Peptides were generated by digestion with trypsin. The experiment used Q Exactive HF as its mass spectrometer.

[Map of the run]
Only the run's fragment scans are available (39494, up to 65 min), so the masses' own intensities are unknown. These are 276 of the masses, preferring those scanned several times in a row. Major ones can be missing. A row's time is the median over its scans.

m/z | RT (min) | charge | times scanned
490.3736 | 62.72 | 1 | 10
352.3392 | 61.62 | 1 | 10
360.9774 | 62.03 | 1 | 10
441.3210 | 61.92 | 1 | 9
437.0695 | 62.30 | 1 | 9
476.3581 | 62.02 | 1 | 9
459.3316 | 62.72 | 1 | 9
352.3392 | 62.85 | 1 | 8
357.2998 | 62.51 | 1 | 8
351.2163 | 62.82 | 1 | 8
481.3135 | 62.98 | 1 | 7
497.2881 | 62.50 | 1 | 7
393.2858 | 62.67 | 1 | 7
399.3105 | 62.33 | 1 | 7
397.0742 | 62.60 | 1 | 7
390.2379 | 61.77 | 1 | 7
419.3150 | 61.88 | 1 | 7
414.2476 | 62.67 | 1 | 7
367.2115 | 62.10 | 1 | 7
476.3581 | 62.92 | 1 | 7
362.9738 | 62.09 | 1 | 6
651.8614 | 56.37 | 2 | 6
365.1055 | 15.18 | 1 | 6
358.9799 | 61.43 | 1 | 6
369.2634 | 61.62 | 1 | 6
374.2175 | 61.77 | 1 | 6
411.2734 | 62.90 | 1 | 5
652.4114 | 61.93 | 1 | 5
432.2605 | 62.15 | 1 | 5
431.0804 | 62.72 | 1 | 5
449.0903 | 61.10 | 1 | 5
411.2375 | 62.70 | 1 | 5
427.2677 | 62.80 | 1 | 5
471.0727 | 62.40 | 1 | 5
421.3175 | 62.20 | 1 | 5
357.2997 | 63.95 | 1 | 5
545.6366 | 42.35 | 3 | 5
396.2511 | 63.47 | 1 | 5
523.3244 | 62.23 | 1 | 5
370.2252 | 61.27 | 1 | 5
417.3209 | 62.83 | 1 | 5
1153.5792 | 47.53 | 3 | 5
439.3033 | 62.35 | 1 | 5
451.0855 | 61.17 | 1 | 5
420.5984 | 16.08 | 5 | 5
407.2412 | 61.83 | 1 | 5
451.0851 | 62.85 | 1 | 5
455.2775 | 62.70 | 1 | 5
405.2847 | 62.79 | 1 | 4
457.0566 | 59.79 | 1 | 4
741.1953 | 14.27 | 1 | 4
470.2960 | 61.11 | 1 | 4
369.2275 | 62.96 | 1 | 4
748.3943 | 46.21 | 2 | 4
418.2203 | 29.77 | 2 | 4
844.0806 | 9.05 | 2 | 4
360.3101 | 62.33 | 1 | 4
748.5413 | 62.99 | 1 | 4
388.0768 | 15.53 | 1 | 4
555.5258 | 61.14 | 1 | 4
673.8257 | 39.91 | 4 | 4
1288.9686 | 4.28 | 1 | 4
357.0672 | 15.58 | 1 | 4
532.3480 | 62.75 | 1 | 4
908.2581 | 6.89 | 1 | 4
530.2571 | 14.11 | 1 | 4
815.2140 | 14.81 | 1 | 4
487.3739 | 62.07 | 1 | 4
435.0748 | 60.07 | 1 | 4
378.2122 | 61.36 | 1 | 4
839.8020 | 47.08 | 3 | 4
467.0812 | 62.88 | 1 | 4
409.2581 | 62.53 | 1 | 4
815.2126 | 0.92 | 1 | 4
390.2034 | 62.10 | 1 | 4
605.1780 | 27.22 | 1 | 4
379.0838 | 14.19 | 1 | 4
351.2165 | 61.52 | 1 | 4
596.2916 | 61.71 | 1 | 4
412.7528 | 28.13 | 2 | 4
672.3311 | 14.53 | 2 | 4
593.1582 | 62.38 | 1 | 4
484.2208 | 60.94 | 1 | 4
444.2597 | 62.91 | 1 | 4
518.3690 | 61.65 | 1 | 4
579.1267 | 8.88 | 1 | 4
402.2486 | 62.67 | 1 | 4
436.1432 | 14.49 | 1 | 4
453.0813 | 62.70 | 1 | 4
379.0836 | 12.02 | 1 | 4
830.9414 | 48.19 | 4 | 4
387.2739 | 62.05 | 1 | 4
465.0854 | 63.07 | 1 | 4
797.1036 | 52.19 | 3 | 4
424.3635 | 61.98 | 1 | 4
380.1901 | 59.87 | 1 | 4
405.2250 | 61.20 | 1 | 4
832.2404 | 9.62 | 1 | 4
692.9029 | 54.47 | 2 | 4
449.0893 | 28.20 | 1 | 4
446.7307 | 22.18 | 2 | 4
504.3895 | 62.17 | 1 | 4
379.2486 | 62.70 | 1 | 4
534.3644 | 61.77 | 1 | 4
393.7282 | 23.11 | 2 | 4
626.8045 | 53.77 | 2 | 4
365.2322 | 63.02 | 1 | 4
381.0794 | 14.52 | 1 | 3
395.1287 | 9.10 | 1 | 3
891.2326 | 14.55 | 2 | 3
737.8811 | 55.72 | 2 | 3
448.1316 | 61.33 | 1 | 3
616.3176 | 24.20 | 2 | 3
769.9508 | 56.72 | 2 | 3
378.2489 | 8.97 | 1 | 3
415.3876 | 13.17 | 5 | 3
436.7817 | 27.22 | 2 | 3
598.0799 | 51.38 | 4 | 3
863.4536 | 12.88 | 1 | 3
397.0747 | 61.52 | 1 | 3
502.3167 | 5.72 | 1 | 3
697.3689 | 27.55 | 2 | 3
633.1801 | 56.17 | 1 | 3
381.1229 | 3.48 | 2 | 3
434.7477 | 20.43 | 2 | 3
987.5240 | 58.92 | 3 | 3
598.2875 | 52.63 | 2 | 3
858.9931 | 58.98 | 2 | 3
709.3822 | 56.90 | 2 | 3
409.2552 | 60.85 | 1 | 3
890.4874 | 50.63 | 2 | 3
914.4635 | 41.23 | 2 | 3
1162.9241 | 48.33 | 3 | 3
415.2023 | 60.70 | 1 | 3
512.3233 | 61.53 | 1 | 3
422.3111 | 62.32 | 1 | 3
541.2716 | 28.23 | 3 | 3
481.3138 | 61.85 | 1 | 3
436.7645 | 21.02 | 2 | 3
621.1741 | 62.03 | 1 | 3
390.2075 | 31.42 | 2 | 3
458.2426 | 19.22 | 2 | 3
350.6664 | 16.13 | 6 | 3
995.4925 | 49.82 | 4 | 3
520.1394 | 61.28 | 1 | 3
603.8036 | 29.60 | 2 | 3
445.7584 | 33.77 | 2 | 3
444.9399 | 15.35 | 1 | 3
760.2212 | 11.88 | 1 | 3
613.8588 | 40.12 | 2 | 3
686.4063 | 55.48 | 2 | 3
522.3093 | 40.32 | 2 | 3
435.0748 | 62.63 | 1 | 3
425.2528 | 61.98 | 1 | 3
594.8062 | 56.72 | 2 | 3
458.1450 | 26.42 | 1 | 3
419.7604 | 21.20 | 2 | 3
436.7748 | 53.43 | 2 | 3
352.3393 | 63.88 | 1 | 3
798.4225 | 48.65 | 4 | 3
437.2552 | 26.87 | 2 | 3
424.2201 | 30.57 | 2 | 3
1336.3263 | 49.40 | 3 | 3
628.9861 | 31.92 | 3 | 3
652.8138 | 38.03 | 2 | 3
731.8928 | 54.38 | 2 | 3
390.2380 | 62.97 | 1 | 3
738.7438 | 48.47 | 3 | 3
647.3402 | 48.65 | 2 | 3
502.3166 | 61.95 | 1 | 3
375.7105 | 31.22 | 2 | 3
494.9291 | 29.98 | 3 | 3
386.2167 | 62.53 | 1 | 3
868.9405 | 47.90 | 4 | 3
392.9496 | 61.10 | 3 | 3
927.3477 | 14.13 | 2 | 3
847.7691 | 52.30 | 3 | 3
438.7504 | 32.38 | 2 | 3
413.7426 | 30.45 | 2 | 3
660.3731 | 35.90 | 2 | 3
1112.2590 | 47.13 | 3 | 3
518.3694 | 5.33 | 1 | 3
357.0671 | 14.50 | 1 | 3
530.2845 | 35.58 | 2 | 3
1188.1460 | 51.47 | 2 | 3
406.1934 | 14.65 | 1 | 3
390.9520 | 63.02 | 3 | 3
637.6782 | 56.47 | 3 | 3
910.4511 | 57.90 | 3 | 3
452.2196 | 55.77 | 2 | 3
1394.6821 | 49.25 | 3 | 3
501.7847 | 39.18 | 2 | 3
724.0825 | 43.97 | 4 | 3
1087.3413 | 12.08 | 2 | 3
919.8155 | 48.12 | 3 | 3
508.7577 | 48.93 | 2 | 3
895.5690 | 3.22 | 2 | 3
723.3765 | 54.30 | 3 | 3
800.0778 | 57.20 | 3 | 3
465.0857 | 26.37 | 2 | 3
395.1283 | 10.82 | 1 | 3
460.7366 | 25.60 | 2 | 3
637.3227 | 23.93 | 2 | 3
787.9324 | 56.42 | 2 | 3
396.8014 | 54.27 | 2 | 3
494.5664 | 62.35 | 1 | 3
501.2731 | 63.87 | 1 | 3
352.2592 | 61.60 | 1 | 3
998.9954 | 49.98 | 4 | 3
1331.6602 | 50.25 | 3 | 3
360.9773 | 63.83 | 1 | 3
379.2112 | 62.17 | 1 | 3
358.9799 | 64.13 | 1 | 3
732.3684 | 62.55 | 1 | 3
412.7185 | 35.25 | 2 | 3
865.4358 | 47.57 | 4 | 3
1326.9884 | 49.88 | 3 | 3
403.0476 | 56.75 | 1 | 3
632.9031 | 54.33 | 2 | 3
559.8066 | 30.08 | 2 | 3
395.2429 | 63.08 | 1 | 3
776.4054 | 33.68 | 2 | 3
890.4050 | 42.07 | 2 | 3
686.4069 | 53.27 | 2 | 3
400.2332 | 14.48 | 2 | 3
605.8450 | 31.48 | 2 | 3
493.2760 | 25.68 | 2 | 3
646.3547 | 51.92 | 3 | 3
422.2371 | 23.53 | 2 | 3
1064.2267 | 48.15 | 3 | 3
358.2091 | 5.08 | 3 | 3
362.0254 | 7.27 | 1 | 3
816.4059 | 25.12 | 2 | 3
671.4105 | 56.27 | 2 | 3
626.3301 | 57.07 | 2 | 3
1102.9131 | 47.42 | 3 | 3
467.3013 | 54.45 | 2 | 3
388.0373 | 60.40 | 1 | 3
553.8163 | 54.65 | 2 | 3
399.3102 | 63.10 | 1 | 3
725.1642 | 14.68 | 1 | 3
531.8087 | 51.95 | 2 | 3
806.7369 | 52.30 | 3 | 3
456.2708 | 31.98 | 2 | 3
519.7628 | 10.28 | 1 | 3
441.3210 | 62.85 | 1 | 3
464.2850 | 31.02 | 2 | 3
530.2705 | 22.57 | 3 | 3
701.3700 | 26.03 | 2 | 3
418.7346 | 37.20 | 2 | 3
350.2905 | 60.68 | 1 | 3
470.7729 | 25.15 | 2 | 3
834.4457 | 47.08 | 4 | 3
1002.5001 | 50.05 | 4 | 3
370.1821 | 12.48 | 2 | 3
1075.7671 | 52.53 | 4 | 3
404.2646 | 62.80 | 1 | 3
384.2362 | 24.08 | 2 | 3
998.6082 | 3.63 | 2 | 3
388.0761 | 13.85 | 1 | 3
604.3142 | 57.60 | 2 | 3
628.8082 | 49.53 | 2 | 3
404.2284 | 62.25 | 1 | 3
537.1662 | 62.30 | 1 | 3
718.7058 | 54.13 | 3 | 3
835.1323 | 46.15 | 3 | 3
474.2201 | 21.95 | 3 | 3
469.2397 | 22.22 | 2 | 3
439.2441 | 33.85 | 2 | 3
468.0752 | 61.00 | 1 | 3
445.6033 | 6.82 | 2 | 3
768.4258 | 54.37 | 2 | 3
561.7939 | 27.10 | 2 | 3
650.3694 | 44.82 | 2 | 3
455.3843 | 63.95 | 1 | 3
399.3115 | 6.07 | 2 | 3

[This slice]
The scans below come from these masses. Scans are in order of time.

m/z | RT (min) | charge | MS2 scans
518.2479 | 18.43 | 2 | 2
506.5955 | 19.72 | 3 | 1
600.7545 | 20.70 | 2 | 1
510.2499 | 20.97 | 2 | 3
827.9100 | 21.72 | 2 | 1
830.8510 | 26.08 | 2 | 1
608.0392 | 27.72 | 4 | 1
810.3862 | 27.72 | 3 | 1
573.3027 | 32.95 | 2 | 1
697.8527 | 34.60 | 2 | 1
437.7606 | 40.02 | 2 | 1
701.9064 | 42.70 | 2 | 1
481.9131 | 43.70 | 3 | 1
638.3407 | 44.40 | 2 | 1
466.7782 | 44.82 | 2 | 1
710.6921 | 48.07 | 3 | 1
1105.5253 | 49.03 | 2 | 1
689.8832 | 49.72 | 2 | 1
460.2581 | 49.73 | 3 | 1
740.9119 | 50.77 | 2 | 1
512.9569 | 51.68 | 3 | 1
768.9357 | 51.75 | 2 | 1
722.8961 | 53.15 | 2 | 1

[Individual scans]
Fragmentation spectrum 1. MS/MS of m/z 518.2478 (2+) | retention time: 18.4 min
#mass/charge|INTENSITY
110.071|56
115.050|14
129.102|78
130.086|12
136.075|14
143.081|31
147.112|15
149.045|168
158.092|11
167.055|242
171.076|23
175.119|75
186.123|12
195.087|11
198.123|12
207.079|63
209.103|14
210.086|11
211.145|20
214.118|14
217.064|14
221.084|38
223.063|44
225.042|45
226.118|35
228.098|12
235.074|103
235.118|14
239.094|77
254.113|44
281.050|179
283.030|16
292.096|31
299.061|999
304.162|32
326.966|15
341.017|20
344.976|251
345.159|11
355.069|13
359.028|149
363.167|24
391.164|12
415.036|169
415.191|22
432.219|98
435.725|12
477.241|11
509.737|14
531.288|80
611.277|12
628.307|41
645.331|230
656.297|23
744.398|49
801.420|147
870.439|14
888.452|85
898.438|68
Identified fragments: 175.119 [y1 +R], 304.162 [y2 +E], 432.219 [y3 +Q], 531.288 [y4 +V], 645.331 [y5 +N], 744.398 [y6 +V], 801.420 [y7 +G], 888.452 [y8 +S], 235.074 [b2 +M[+15.9949]S], 292.096 [b3 +G], 391.164 [b4 +V], 158.092 [y1-NH3], 415.191 [y3-NH3], 628.307 [y5-NH3], 870.439 [y8-H2O], 435.725 [y8-H2O++], 171.076 [b2-CH4SO], 217.064 [b2-H2O], 228.098 [b3-CH4SO], 207.079 [a2], 363.167 [a4], 509.737 [prec-NH3++]
Match: M[+15.9949]SGVNVQER [0.99]

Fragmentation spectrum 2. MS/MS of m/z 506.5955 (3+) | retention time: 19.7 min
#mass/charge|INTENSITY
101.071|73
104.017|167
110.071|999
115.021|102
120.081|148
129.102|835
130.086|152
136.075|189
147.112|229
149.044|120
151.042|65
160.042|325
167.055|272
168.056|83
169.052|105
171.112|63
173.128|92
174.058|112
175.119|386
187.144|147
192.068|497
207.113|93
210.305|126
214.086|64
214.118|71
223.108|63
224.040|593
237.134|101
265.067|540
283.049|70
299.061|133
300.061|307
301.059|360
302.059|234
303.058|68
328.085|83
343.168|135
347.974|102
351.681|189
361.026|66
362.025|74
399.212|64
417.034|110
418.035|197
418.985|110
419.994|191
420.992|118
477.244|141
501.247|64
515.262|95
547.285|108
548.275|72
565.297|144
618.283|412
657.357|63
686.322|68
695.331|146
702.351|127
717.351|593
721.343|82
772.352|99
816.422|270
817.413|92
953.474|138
Identified fragments: 175.119 [y1 +R], 618.283 [y5], 717.351 [y6 +V], 816.422 [y7 +V], 953.474 [y8 +H], 477.244 [y8++], 695.331 [y12++], 565.297 [b5], 702.351 [b6 +H], 351.681 [b6++], 547.285 [b5-H2O], 548.275 [b5-NH3], 343.168 [b6-NH3++], 101.071 [Q immonium], 110.071 [H immonium], 136.075 [Y immonium]
Match: KSYSVHVVGEQER [0.99]

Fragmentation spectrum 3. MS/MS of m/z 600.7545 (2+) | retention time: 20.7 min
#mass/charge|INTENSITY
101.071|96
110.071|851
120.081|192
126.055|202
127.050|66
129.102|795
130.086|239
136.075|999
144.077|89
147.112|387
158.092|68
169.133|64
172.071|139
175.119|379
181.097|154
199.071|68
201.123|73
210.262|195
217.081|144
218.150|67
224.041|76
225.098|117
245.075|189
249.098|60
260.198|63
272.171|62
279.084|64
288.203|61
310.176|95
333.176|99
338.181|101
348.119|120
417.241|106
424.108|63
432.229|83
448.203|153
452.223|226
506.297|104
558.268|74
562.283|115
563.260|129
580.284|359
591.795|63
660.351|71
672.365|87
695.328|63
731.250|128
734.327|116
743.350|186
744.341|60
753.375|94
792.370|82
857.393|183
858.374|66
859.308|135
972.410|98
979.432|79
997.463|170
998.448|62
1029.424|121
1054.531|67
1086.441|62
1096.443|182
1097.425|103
Identified fragments: 175.119 [y1 +R], 338.181 [y2 +Y], 452.223 [y3 +N], 580.284 [y4 +Q], 743.350 [y5 +Y], 857.393 [y6 +N], 972.410 [y7 +D], 1029.424 [y8 +G], 1086.441 [y9 +G], 172.071 [b2 +NG], 158.092 [y1-NH3], 563.260 [y4-NH3], 144.077 [a2], 101.071 [Q immonium], 136.075 [Y immonium]
Match: NGGDNYQNYR [0.99]

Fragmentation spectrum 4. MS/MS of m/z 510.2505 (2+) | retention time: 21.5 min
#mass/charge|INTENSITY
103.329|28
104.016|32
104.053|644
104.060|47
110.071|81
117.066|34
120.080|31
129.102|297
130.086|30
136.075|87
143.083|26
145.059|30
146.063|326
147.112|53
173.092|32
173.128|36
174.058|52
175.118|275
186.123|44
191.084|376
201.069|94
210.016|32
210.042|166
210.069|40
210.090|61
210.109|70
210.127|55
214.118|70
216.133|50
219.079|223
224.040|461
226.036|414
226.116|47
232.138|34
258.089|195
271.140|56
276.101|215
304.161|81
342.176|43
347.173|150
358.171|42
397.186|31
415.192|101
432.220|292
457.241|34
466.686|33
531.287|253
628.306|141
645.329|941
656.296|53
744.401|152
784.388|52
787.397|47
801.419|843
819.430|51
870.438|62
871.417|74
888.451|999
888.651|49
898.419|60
Relative to scan 1, the neutral mass is about 15.99 Da lighter. Recurring here: that scan's y1, y2, y3, y4, y5, y6, y7 and y8. Moved by the same mass: scan 1's b2 to 219.079, b3 to 276.101.
Identified fragments: 175.118 [y1 +R], 304.161 [y2 +E], 432.220 [y3 +Q], 531.287 [y4 +V], 645.329 [y5 +N], 744.401 [y6 +V], 801.419 [y7 +G], 888.451 [y8 +S], 219.079 [b2 +MS], 276.101 [b3 +G], 415.192 [y3-NH3], 628.306 [y5-NH3], 784.388 [y7-NH3], 870.438 [y8-H2O], 871.417 [y8-NH3], 201.069 [b2-H2O], 258.089 [b3-H2O], 191.084 [a2], 117.066 [int SG-CO], 145.059 [int SG], 186.123 [int VN-CO], 214.118 [int VN], 271.140 [int GVN], 342.176 [int NVQ], 358.171 [int SGVN], 104.053 [M immonium]
Match: MSGVNVQER [0.99]

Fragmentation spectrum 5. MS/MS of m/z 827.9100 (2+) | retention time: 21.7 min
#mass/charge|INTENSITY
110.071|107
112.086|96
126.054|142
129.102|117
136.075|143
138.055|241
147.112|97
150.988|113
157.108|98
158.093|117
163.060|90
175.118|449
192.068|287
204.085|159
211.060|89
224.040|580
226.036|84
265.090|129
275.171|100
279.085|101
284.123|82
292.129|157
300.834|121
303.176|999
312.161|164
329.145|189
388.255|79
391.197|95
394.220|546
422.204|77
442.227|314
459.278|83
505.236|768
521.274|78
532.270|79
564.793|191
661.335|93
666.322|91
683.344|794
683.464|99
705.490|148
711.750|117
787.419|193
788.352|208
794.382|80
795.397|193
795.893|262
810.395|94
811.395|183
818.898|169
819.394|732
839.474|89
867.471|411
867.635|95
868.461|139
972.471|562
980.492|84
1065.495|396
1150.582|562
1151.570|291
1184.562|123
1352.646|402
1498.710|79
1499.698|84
Identified fragments: 175.118 [y1 +R], 303.176 [y3 +AG], 505.236 [y5 +SD], 788.352 [y8 +PAD], 972.471 [y10 +AI], 1184.562 [y12 +PD], 1498.710 [y15 +VQS], 683.344 [b6], 867.471 [b8 +AI], 1150.582 [b11 +PAD], 1352.646 [b13 +SD], 157.108 [y1-H2O], 158.093 [y1-NH3], 666.322 [b6-NH3], 839.474 [a8], 818.898 [prec-H2O++], 819.394 [prec-NH3++], 284.123 [int PDA], 112.086 [R-NH3 immonium]
Match: RVQSPDAIPADSDAGR [0.90]

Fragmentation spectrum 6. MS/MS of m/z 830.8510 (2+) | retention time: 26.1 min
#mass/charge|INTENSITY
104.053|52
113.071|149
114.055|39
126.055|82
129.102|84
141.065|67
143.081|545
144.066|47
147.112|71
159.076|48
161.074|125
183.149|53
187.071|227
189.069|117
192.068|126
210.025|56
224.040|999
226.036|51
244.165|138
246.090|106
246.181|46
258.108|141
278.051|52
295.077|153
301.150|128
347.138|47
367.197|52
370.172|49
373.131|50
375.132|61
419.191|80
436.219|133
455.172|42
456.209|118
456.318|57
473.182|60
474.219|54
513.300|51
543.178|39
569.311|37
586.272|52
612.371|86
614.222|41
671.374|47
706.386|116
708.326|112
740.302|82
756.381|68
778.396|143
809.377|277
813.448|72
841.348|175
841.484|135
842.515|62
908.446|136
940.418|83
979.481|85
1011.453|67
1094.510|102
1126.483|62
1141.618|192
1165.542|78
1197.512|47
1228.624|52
Identified fragments: 147.112 [y1 +K], 367.197 [y3 +GY], 189.069 [b2 +GM], 246.090 [b3 +G], 375.132 [b4 +E], 129.102 [y1-H2O], 1197.512 [y11-H2O], 161.074 [a2], 347.138 [a4], 104.053 [M immonium]
Match: GMGEADSVTGNTC[+71.0371]GYK [0.60]

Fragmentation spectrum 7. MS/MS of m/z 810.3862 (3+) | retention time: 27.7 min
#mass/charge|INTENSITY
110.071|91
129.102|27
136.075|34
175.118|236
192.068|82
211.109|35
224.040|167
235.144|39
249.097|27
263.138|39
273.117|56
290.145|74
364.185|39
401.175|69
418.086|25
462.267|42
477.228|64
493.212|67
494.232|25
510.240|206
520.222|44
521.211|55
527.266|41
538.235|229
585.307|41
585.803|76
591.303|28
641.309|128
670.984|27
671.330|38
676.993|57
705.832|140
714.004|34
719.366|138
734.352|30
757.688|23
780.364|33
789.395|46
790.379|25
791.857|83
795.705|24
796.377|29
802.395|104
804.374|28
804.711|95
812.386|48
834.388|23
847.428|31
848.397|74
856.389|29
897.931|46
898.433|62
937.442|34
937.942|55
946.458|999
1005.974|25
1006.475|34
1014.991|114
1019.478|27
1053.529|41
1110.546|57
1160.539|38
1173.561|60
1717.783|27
Identified fragments: 175.118 [y1 +R], 290.145 [y2 +D], 591.303 [y5 +SLT], 719.366 [y7 +GA], 834.388 [y8 +D], 641.309 [y11++ +YRQ], 705.832 [y12++ +E], 791.857 [y14++ +GD], 848.397 [y15++ +L], 897.931 [y16++ +V], 946.458 [y17++ +P], 1014.991 [y18++ +H], 757.688 [y20+++ +NQ], 273.117 [b3 +TGN], 401.175 [b4 +Q], 538.235 [b5 +H], 734.352 [b7 +PV], 847.428 [b8 +L], 1019.478 [b10 +GD], 510.240 [b10++], 937.442 [y17-H2O++], 937.942 [y17-NH3++], 1005.974 [y18-H2O++], 1006.475 [y18-NH3++], 520.222 [b5-H2O], 521.211 [b5-NH3], 804.374 [prec-H2O+++], 804.711 [prec-NH3+++], 110.071 [H immonium], 136.075 [Y immonium], 898.433 [y16++ isotope]
Match: TGNQHPVLGDEYRQDGASLTDR [0.99]

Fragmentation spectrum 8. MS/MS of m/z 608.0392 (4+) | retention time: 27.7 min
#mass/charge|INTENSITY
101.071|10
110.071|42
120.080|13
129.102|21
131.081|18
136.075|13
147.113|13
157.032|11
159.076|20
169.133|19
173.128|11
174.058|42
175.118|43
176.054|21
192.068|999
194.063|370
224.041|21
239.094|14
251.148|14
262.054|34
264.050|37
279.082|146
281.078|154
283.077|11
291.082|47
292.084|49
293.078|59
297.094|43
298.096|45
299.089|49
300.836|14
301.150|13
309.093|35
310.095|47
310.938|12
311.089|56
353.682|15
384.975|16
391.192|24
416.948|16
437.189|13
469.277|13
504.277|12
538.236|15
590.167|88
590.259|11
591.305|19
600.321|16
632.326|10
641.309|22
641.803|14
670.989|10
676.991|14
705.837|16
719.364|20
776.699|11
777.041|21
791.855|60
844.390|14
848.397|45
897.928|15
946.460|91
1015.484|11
Same neutral mass as scan 7, at another charge and at about the same time. Shared peaks include scan 7's y5, y7, y11++, y12++, y14++, y15++, y16++ and y17++.
Identified fragments: 175.118 [y1 +R], 391.192 [y3 +TD], 504.277 [y4 +L], 591.305 [y5 +S], 719.364 [y7 +GA], 641.309 [y11++], 705.837 [y12++ +E], 791.855 [y14++ +GD], 848.397 [y15++ +L], 897.928 [y16++ +V], 946.460 [y17++ +P], 676.991 [y18+++ +H], 776.699 [y21+++ +GNQ], 159.076 [b2 +TG], 538.236 [b5 +NQH], 131.081 [a2], 101.071 [Q immonium], 110.071 [H immonium], 136.075 [Y immonium]
Match: TGNQHPVLGDEYRQDGASLTDR [0.99]

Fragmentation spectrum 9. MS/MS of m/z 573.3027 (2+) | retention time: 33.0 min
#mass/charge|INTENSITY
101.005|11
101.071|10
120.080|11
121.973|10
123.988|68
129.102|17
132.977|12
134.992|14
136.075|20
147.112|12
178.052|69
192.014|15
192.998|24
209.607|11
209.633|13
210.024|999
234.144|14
Identified fragments: 147.112 [y1 +K], 129.102 [y1-H2O], 101.071 [Q immonium]
Match: ANQAEVMAALK [0.60]

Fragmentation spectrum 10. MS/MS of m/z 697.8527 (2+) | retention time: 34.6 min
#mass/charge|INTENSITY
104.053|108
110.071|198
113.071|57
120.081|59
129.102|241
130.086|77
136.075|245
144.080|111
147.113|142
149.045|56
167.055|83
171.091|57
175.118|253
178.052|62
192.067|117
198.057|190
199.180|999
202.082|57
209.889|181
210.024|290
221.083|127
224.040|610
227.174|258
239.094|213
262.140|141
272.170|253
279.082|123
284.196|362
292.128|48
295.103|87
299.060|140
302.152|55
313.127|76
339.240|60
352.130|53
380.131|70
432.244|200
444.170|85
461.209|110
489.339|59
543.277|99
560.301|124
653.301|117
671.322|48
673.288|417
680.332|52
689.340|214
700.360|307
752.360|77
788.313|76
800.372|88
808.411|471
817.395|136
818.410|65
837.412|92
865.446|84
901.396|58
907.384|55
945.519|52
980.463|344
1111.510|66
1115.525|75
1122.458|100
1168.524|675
Identified fragments: 147.113 [y1 +K], 262.140 [y2 +D], 432.244 [y4 +GI], 560.301 [y5 +Q], 689.340 [y6 +E], 817.395 [y7 +Q], 980.463 [y8 +Y], 1111.510 [y9 +M], 1168.524 [y10 +G], 227.174 [b2 +LI], 284.196 [b3 +G], 129.102 [y1-H2O], 130.086 [y1-NH3], 543.277 [y5-NH3], 800.372 [y7-NH3], 199.180 [a2], 292.128 [int YQ], 302.152 [int IGM], 352.130 [int GMY], 104.053 [M immonium], 136.075 [Y immonium]
Match: LIGMYQEQGIDK [0.99]

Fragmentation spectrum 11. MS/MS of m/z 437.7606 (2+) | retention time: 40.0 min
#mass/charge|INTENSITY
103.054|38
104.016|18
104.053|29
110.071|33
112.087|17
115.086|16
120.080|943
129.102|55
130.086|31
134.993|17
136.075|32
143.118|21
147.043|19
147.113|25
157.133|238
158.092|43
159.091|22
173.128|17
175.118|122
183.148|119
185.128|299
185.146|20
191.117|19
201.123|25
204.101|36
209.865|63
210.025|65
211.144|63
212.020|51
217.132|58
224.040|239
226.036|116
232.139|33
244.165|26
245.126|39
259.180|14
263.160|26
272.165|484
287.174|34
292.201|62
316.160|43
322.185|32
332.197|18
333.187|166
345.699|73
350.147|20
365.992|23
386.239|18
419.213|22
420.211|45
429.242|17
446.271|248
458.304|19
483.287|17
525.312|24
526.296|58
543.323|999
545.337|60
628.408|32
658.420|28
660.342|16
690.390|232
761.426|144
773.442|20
Identified fragments: 175.118 [y1 +R], 232.139 [y2 +G], 333.187 [y3 +T], 446.271 [y4 +L], 543.323 [y5 +P], 272.165 [y5++], 690.390 [y6 +F], 345.699 [y6++], 761.426 [y7 +A], 185.128 [b2 +LA], 332.197 [b3 +F], 158.092 [y1-NH3], 316.160 [y3-NH3], 525.312 [y5-H2O], 526.296 [y5-NH3], 263.160 [y5-H2O++], 157.133 [a2], 183.148 [int PL-CO], 211.144 [int PL], 217.132 [int FP-CO], 245.126 [int FP], 112.087 [R-NH3 immonium], 120.080 [F immonium]
Match: LAFPLTGR [0.99]

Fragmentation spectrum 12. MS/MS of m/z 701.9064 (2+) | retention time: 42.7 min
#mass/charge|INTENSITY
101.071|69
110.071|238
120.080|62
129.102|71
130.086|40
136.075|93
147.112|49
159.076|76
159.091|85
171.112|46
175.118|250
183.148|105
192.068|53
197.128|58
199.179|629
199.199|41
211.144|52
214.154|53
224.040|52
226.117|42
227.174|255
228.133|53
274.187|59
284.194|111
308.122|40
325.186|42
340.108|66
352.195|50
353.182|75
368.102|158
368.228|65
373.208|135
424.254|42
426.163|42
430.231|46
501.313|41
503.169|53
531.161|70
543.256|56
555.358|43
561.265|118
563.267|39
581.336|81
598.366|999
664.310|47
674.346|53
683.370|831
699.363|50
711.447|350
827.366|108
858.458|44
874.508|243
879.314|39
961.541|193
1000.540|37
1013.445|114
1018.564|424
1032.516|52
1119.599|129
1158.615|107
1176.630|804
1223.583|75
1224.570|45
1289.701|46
Identified fragments: 175.118 [y1 +R], 274.187 [y2 +V], 501.313 [y4 +VQ], 598.366 [y5 +P], 711.447 [y6 +L], 874.508 [y7 +Y], 961.541 [y8 +S], 1018.564 [y9 +G], 1119.599 [y10 +T], 1176.630 [y11 +G], 1289.701 [y12 +L], 227.174 [b2 +IL], 284.194 [b3 +G], 581.336 [y5-NH3], 1000.540 [y9-H2O], 1158.615 [y11-H2O], 424.254 [b5-H2O], 674.346 [b7-H2O], 199.179 [a2], 159.076 [int GT], 171.112 [int LG], 183.148 [int LP-CO], 197.128 [int PV], 211.144 [int LP], 228.133 [int VQ], 308.122 [int GSY], 325.186 [int PVQ], 101.071 [Q immonium], 136.075 [Y immonium]
Match: ILGTGSYLPVQVR [0.99]

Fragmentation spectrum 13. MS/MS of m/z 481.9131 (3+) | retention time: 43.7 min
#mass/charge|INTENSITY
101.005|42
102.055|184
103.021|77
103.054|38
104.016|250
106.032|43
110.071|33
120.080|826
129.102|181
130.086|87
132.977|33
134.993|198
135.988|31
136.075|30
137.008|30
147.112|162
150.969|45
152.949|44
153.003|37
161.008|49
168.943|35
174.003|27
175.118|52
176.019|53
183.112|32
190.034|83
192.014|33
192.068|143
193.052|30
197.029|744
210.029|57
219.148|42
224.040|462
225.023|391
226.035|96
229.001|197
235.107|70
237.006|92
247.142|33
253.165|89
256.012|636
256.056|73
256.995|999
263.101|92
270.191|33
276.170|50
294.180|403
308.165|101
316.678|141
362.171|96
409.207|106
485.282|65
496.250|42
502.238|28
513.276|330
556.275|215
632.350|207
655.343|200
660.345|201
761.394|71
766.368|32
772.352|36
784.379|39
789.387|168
Identified fragments: 147.112 [y1 +K], 294.180 [y2 +F], 409.207 [y3 +D], 556.275 [y4 +F], 655.343 [y5 +V], 784.379 [y6 +E], 270.191 [b2 +IR], 513.276 [b4 +EN], 660.345 [b5 +F], 789.387 [b6 +E], 129.102 [y1-H2O], 130.086 [y1-NH3], 276.170 [y2-H2O], 766.368 [y6-H2O], 253.165 [b2-NH3], 496.250 [b4-NH3], 485.282 [a4], 632.350 [a5], 761.394 [a6], 362.171 [int VFD], 102.055 [E immonium], 120.080 [F immonium]
Match: IRENFEVFDFK [0.99]

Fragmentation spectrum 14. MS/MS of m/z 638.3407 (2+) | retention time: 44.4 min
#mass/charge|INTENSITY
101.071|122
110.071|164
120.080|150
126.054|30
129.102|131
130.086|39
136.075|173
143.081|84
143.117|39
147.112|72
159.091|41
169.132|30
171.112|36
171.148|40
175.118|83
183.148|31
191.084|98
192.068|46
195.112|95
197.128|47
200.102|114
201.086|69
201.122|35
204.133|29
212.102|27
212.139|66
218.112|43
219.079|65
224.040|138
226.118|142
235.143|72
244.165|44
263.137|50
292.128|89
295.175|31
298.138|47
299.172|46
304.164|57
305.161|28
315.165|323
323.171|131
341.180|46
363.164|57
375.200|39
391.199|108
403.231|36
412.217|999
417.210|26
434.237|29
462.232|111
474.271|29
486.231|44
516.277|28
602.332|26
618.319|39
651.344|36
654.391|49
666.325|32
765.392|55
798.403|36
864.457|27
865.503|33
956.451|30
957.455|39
Identified fragments: 218.112 [y2 +QA], 315.165 [y3 +P], 412.217 [y4 +P], 263.137 [b2 +VY], 391.199 [b3 +Q], 462.232 [b4 +A], 618.319 [b6 +VG], 765.392 [b7 +F], 864.457 [b8 +V], 200.102 [y2-H2O], 201.086 [y2-NH3], 298.138 [y3-NH3], 235.143 [a2], 434.237 [a4], 143.117 [int AV-CO], 169.132 [int VP-CO], 171.112 [int AV], 195.112 [int PP], 197.128 [int VP], 226.118 [int PQ], 292.128 [int YQ], 299.172 [int QAV], 304.164 [int VGF], 323.171 [int PPQ], 363.164 [int YQA], 375.200 [int AVGF], 403.231 [int VGFV], 101.071 [Q immonium], 120.080 [F immonium], 136.075 [Y immonium]
Match: VYQAVGFVPPQA [0.99]

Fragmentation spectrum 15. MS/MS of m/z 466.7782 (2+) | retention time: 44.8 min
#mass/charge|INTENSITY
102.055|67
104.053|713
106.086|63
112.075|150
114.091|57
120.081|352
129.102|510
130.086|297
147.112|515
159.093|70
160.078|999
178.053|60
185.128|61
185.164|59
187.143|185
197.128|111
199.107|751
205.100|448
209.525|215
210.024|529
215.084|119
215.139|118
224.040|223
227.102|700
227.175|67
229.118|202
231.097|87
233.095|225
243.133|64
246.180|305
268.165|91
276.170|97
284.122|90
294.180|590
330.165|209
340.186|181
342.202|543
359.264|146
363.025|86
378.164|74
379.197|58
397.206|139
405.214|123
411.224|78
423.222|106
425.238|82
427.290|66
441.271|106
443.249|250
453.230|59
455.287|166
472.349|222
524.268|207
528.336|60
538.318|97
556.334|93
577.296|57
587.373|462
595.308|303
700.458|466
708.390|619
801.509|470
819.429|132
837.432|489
Identified fragments: 147.112 [y1 +K], 246.180 [y2 +V], 359.264 [y3 +L], 472.349 [y4 +L], 587.373 [y5 +D], 700.458 [y6 +I], 801.509 [y7 +T], 233.095 [b2 +MT], 129.102 [y1-H2O], 130.086 [y1-NH3], 215.084 [b2-H2O], 205.100 [a2], 330.165 [int TID], 342.202 [int IDL], 441.271 [int DLLV], 443.249 [int TIDL], 455.287 [int IDLL], 104.053 [M immonium]
Match: MTIDLLVK [0.99]

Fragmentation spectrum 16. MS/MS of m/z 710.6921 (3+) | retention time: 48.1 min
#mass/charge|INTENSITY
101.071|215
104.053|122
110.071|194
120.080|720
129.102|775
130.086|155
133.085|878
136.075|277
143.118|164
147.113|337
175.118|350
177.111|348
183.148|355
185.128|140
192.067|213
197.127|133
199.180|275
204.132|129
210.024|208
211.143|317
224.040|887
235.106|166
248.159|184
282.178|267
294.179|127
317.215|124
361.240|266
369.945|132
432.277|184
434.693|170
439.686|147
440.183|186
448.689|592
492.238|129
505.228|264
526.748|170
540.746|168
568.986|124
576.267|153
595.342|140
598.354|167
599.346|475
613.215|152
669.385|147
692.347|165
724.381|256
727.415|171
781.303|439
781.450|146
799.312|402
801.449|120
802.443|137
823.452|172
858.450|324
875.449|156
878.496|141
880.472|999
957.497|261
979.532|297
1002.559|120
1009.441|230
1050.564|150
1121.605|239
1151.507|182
Identified fragments: 147.113 [y1 +K], 248.159 [y2 +T], 361.240 [y3 +L], 432.277 [y4 +A], 595.342 [y5 +Y], 724.381 [y6 +E], 823.452 [y7 +V], 880.472 [y8 +G], 979.532 [y9 +V], 1050.564 [y10 +A], 1121.605 [y11 +A], 613.215 [b6], 799.312 [b8 +VS], 448.689 [b9++ +P], 1009.441 [b10 +L], 505.228 [b10++], 540.746 [b11++ +A], 1151.507 [b12 +A], 576.267 [b12++], 129.102 [y1-H2O], 130.086 [y1-NH3], 781.303 [b8-H2O], 439.686 [b9-H2O++], 282.178 [int PLA], 110.071 [H immonium], 136.075 [Y immonium]
Match: SDHDTGVSPLAAVGVEYALTK [0.99]

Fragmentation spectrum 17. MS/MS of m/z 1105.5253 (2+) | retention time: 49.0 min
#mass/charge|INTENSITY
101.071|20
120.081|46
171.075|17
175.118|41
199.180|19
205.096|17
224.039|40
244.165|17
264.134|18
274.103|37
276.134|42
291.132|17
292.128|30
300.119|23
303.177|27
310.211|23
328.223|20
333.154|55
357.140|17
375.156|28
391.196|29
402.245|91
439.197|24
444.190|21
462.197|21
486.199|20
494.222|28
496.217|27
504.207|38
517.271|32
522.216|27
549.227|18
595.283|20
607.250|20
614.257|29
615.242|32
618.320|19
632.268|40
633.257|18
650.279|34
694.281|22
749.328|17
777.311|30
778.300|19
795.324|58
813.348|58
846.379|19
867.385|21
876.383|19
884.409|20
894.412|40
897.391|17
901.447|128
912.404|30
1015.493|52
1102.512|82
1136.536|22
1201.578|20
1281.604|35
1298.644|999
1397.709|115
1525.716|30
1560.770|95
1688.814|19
Identified fragments: 175.118 [y1 +R], 303.177 [y2 +Q], 402.245 [y3 +V], 517.271 [y4 +D], 618.320 [y5 +T], 901.447 [y7 +PW], 1015.493 [y8 +N], 1102.512 [y9 +S], 1201.578 [y10 +V], 1298.644 [y11 +P], 1397.709 [y12 +V], 1560.770 [y13 +Y], 1688.814 [y14 +Q], 522.216 [b5], 650.279 [b6 +Q], 813.348 [b7 +Y], 912.404 [b8 +V], 1281.604 [y11-NH3], 171.075 [b2-H2O], 300.119 [b3-H2O], 357.140 [b4-H2O], 504.207 [b5-H2O], 632.268 [b6-H2O], 633.257 [b6-NH3], 795.324 [b7-H2O], 494.222 [a5], 884.409 [a8], 205.096 [int GF], 264.134 [int QY-CO], 274.103 [int SEG], 276.134 [int FQ], 292.128 [int QY], 333.154 [int GFQ], 391.196 [int QYV], 439.197 [int FQY], 462.197 [int EGFQ], 496.217 [int GFQY], 101.071 [Q immonium], 120.081 [F immonium]
Match: TSEGFQYVPVSNPWTDVQR [0.99]

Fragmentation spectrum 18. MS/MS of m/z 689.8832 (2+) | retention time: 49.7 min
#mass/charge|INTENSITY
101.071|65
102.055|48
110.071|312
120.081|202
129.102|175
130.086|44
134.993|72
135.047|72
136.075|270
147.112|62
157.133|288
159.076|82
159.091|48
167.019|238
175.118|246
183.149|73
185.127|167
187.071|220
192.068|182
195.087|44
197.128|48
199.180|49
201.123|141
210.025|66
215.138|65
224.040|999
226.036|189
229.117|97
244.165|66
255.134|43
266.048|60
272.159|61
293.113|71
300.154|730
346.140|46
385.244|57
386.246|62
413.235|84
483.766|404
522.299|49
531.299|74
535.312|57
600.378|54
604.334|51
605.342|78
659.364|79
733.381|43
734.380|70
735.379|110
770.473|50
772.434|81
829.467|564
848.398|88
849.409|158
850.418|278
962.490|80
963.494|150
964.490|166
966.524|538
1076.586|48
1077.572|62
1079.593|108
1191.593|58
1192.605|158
Identified fragments: 175.118 [y1 +R], 531.299 [y4 +GWL], 659.364 [y5 +Q], 772.434 [y6 +L], 829.467 [y7 +G], 966.524 [y8 +H], 483.766 [y8++], 1079.593 [y9 +I], 187.071 [b2 +DA], 300.154 [b3 +L], 413.235 [b4 +I], 159.076 [a2], 272.159 [a3], 385.244 [a4], 101.071 [Q immonium], 110.071 [H immonium], 159.091 [W immonium]
Match: DALIHGLQGWLR [0.99]

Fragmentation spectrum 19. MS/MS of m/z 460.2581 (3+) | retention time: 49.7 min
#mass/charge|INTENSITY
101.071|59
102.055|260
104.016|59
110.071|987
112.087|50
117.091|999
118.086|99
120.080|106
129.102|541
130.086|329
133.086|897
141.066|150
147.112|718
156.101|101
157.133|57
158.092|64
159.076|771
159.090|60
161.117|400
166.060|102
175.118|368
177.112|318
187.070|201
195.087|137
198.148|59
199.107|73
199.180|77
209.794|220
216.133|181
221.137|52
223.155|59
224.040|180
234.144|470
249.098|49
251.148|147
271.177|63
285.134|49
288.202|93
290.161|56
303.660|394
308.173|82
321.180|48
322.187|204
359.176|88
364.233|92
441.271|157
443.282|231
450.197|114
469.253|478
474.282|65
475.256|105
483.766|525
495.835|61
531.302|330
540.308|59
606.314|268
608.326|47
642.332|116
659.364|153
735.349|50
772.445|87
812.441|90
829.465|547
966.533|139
The same neutral mass as scan 18, at another charge and at about the same time. The peaks in common include that scan's b2, y1, y4, y5, y6, y7, y8 and y8++.
Identified fragments: 175.118 [y1 +R], 288.202 [y2 +L], 474.282 [y3 +W], 531.302 [y4 +G], 659.364 [y5 +Q], 772.445 [y6 +L], 829.465 [y7 +G], 966.533 [y8 +H], 483.766 [y8++], 540.308 [y9++ +I], 187.070 [b2 +DA], 158.092 [y1-NH3], 271.177 [y2-NH3], 642.332 [y5-NH3], 812.441 [y7-NH3], 475.256 [y8-NH3++], 159.076 [a2], 308.173 [int IHG], 364.233 [int LIH], 101.071 [Q immonium], 110.071 [H immonium], 112.087 [R-NH3 immonium], 159.090 [W immonium]
Match: DALIHGLQGWLR [0.99]

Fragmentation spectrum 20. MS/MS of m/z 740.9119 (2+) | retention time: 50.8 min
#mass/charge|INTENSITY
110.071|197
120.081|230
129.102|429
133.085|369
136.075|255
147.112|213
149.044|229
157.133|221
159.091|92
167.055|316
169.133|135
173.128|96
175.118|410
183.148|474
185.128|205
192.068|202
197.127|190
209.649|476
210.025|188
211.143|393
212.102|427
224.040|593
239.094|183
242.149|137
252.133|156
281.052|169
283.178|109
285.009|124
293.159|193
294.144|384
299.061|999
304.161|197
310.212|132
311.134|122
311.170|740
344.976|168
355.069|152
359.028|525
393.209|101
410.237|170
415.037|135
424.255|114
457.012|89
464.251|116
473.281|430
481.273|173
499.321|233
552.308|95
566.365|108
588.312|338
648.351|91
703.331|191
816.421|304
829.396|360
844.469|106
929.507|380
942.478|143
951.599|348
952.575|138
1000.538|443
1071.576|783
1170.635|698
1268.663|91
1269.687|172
Identified fragments: 175.118 [y1 +R], 473.281 [y4 +GLQ], 588.312 [y5 +D], 703.331 [y6 +D], 816.421 [y7 +L], 929.507 [y8 +L], 1000.538 [y9 +A], 1071.576 [y10 +A], 1170.635 [y11 +V], 212.102 [b2 +NP], 311.170 [b3 +V], 410.237 [b4 +V], 481.273 [b5 +A], 552.308 [b6 +A], 293.159 [b3-H2O], 294.144 [b3-NH3], 393.209 [b4-NH3], 464.251 [b5-NH3], 283.178 [a3], 242.149 [int VAA]
Match: NPVVAALLDDGLQR [0.99]

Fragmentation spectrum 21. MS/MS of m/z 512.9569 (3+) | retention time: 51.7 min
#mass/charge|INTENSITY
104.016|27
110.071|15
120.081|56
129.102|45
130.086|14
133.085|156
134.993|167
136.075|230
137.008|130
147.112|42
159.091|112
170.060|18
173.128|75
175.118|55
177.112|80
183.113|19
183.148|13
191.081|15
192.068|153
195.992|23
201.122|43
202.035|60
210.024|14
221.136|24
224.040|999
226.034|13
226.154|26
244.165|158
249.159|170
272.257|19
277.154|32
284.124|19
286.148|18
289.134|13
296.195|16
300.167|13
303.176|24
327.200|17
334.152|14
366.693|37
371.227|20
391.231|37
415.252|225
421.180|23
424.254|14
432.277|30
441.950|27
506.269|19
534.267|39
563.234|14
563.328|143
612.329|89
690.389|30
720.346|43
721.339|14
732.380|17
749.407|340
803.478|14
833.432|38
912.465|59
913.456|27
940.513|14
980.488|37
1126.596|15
Identified fragments: 147.112 [y1 +K], 244.165 [y2 +P], 391.231 [y3 +F], 690.389 [y5 +WI], 803.478 [y6 +L], 1126.596 [y9 +ADH], 612.329 [y10++ +P], 201.122 [b2 +LS], 129.102 [y1-H2O], 130.086 [y1-NH3], 226.154 [y2-H2O], 183.113 [b2-H2O], 296.195 [b3-H2O], 173.128 [a2], 110.071 [H immonium], 120.081 [F immonium], 159.091 [W immonium]
Match: LSLPADHLWIFPK [0.99]

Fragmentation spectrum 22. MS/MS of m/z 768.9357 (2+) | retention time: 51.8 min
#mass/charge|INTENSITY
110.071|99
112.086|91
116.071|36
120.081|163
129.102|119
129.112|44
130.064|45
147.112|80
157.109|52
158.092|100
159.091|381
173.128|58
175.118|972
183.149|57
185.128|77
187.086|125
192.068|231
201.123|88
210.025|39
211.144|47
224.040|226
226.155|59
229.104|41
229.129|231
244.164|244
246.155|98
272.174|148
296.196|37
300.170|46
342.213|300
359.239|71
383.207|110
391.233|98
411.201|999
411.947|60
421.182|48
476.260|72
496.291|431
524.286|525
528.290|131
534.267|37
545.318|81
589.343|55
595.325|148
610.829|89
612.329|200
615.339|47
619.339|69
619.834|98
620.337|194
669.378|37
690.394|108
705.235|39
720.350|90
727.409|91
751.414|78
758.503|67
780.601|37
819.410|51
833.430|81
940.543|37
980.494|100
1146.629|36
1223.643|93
Same neutral mass as scan 21, at another charge and at about the same time. Recurring here: scan 21's b2, y1, y2, y3, y5 and y10++.
Identified fragments: 147.112 [y1 +K], 244.164 [y2 +P], 391.233 [y3 +F], 690.394 [y5 +WI], 940.543 [y7 +HL], 528.290 [y8++ +D], 1223.643 [y10 +PA], 612.329 [y10++], 201.123 [b2 +LS], 1146.629 [b10], 129.102 [y1-H2O], 226.155 [y2-H2O], 296.196 [b3-H2O], 173.128 [a2], 421.182 [int PADH], 534.267 [int PADHL], 110.071 [H immonium], 120.081 [F immonium], 159.091 [W immonium]
Match: LSLPADHLWIFPK [0.99]

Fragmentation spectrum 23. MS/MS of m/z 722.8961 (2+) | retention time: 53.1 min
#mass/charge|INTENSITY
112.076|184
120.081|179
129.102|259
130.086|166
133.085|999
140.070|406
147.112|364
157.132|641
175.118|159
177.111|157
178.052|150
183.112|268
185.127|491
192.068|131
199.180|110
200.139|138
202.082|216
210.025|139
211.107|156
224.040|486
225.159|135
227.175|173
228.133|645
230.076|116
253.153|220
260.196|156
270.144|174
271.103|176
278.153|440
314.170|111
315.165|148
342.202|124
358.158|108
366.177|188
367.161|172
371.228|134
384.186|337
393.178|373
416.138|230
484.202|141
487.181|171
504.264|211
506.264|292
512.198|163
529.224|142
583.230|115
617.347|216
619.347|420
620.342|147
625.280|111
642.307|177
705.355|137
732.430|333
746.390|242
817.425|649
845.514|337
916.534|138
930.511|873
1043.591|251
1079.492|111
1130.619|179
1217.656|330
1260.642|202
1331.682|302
Identified fragments: 147.112 [y1 +K], 278.153 [y2 +M], 393.178 [y3 +D], 506.264 [y4 +L], 619.347 [y5 +L], 732.430 [y6 +L], 845.514 [y7 +L], 1260.642 [y11], 1331.682 [y12 +A], 185.127 [b2 +IA], 529.224 [b5 +DDN], 129.102 [y1-H2O], 130.086 [y1-NH3], 512.198 [b5-NH3], 583.230 [b6-NH3], 157.132 [a2], 342.202 [int LLD], 416.138 [int ADDN]
Match: IADDNALLLLDMK [0.90]
Probably mixed in: INSSILAELDELK, 2+, precursor 722.90. Ions: 228.133 [b2], 260.196 [y2], 315.165 [b3], 504.264 [y4], 617.347 [y5], 746.390 [y6], 817.425 [y7], 930.511 [y8], 1043.591 [y9], 1130.619 [y10], 1217.656 [y11]

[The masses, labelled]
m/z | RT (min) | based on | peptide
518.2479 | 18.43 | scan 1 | M[+15.9949]SGVNVQER
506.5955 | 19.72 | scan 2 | KSYSVHVVGEQER
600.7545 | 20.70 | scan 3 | NGGDNYQNYR
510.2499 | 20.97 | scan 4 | MSGVNVQER
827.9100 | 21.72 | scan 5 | RVQSPDAIPADSDAGR
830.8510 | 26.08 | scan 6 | GMGEADSVTGNTC[+71.0371]GYK (uncertain)
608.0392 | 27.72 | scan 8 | TGNQHPVLGDEYRQDGASLTDR
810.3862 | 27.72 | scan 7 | TGNQHPVLGDEYRQDGASLTDR
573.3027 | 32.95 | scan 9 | ANQAEVMAALK (uncertain)
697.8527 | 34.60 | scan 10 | LIGMYQEQGIDK
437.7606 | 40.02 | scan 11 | LAFPLTGR
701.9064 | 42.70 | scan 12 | ILGTGSYLPVQVR
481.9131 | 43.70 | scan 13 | IRENFEVFDFK
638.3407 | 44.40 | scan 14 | VYQAVGFVPPQA
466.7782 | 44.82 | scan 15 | MTIDLLVK
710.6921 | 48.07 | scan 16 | SDHDTGVSPLAAVGVEYALTK
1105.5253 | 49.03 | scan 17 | TSEGFQYVPVSNPWTDVQR
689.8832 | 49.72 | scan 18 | DALIHGLQGWLR
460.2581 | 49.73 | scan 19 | DALIHGLQGWLR
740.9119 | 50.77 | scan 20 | NPVVAALLDDGLQR
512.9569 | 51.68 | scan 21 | LSLPADHLWIFPK
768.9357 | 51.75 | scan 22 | LSLPADHLWIFPK
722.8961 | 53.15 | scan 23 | IADDNALLLLDMK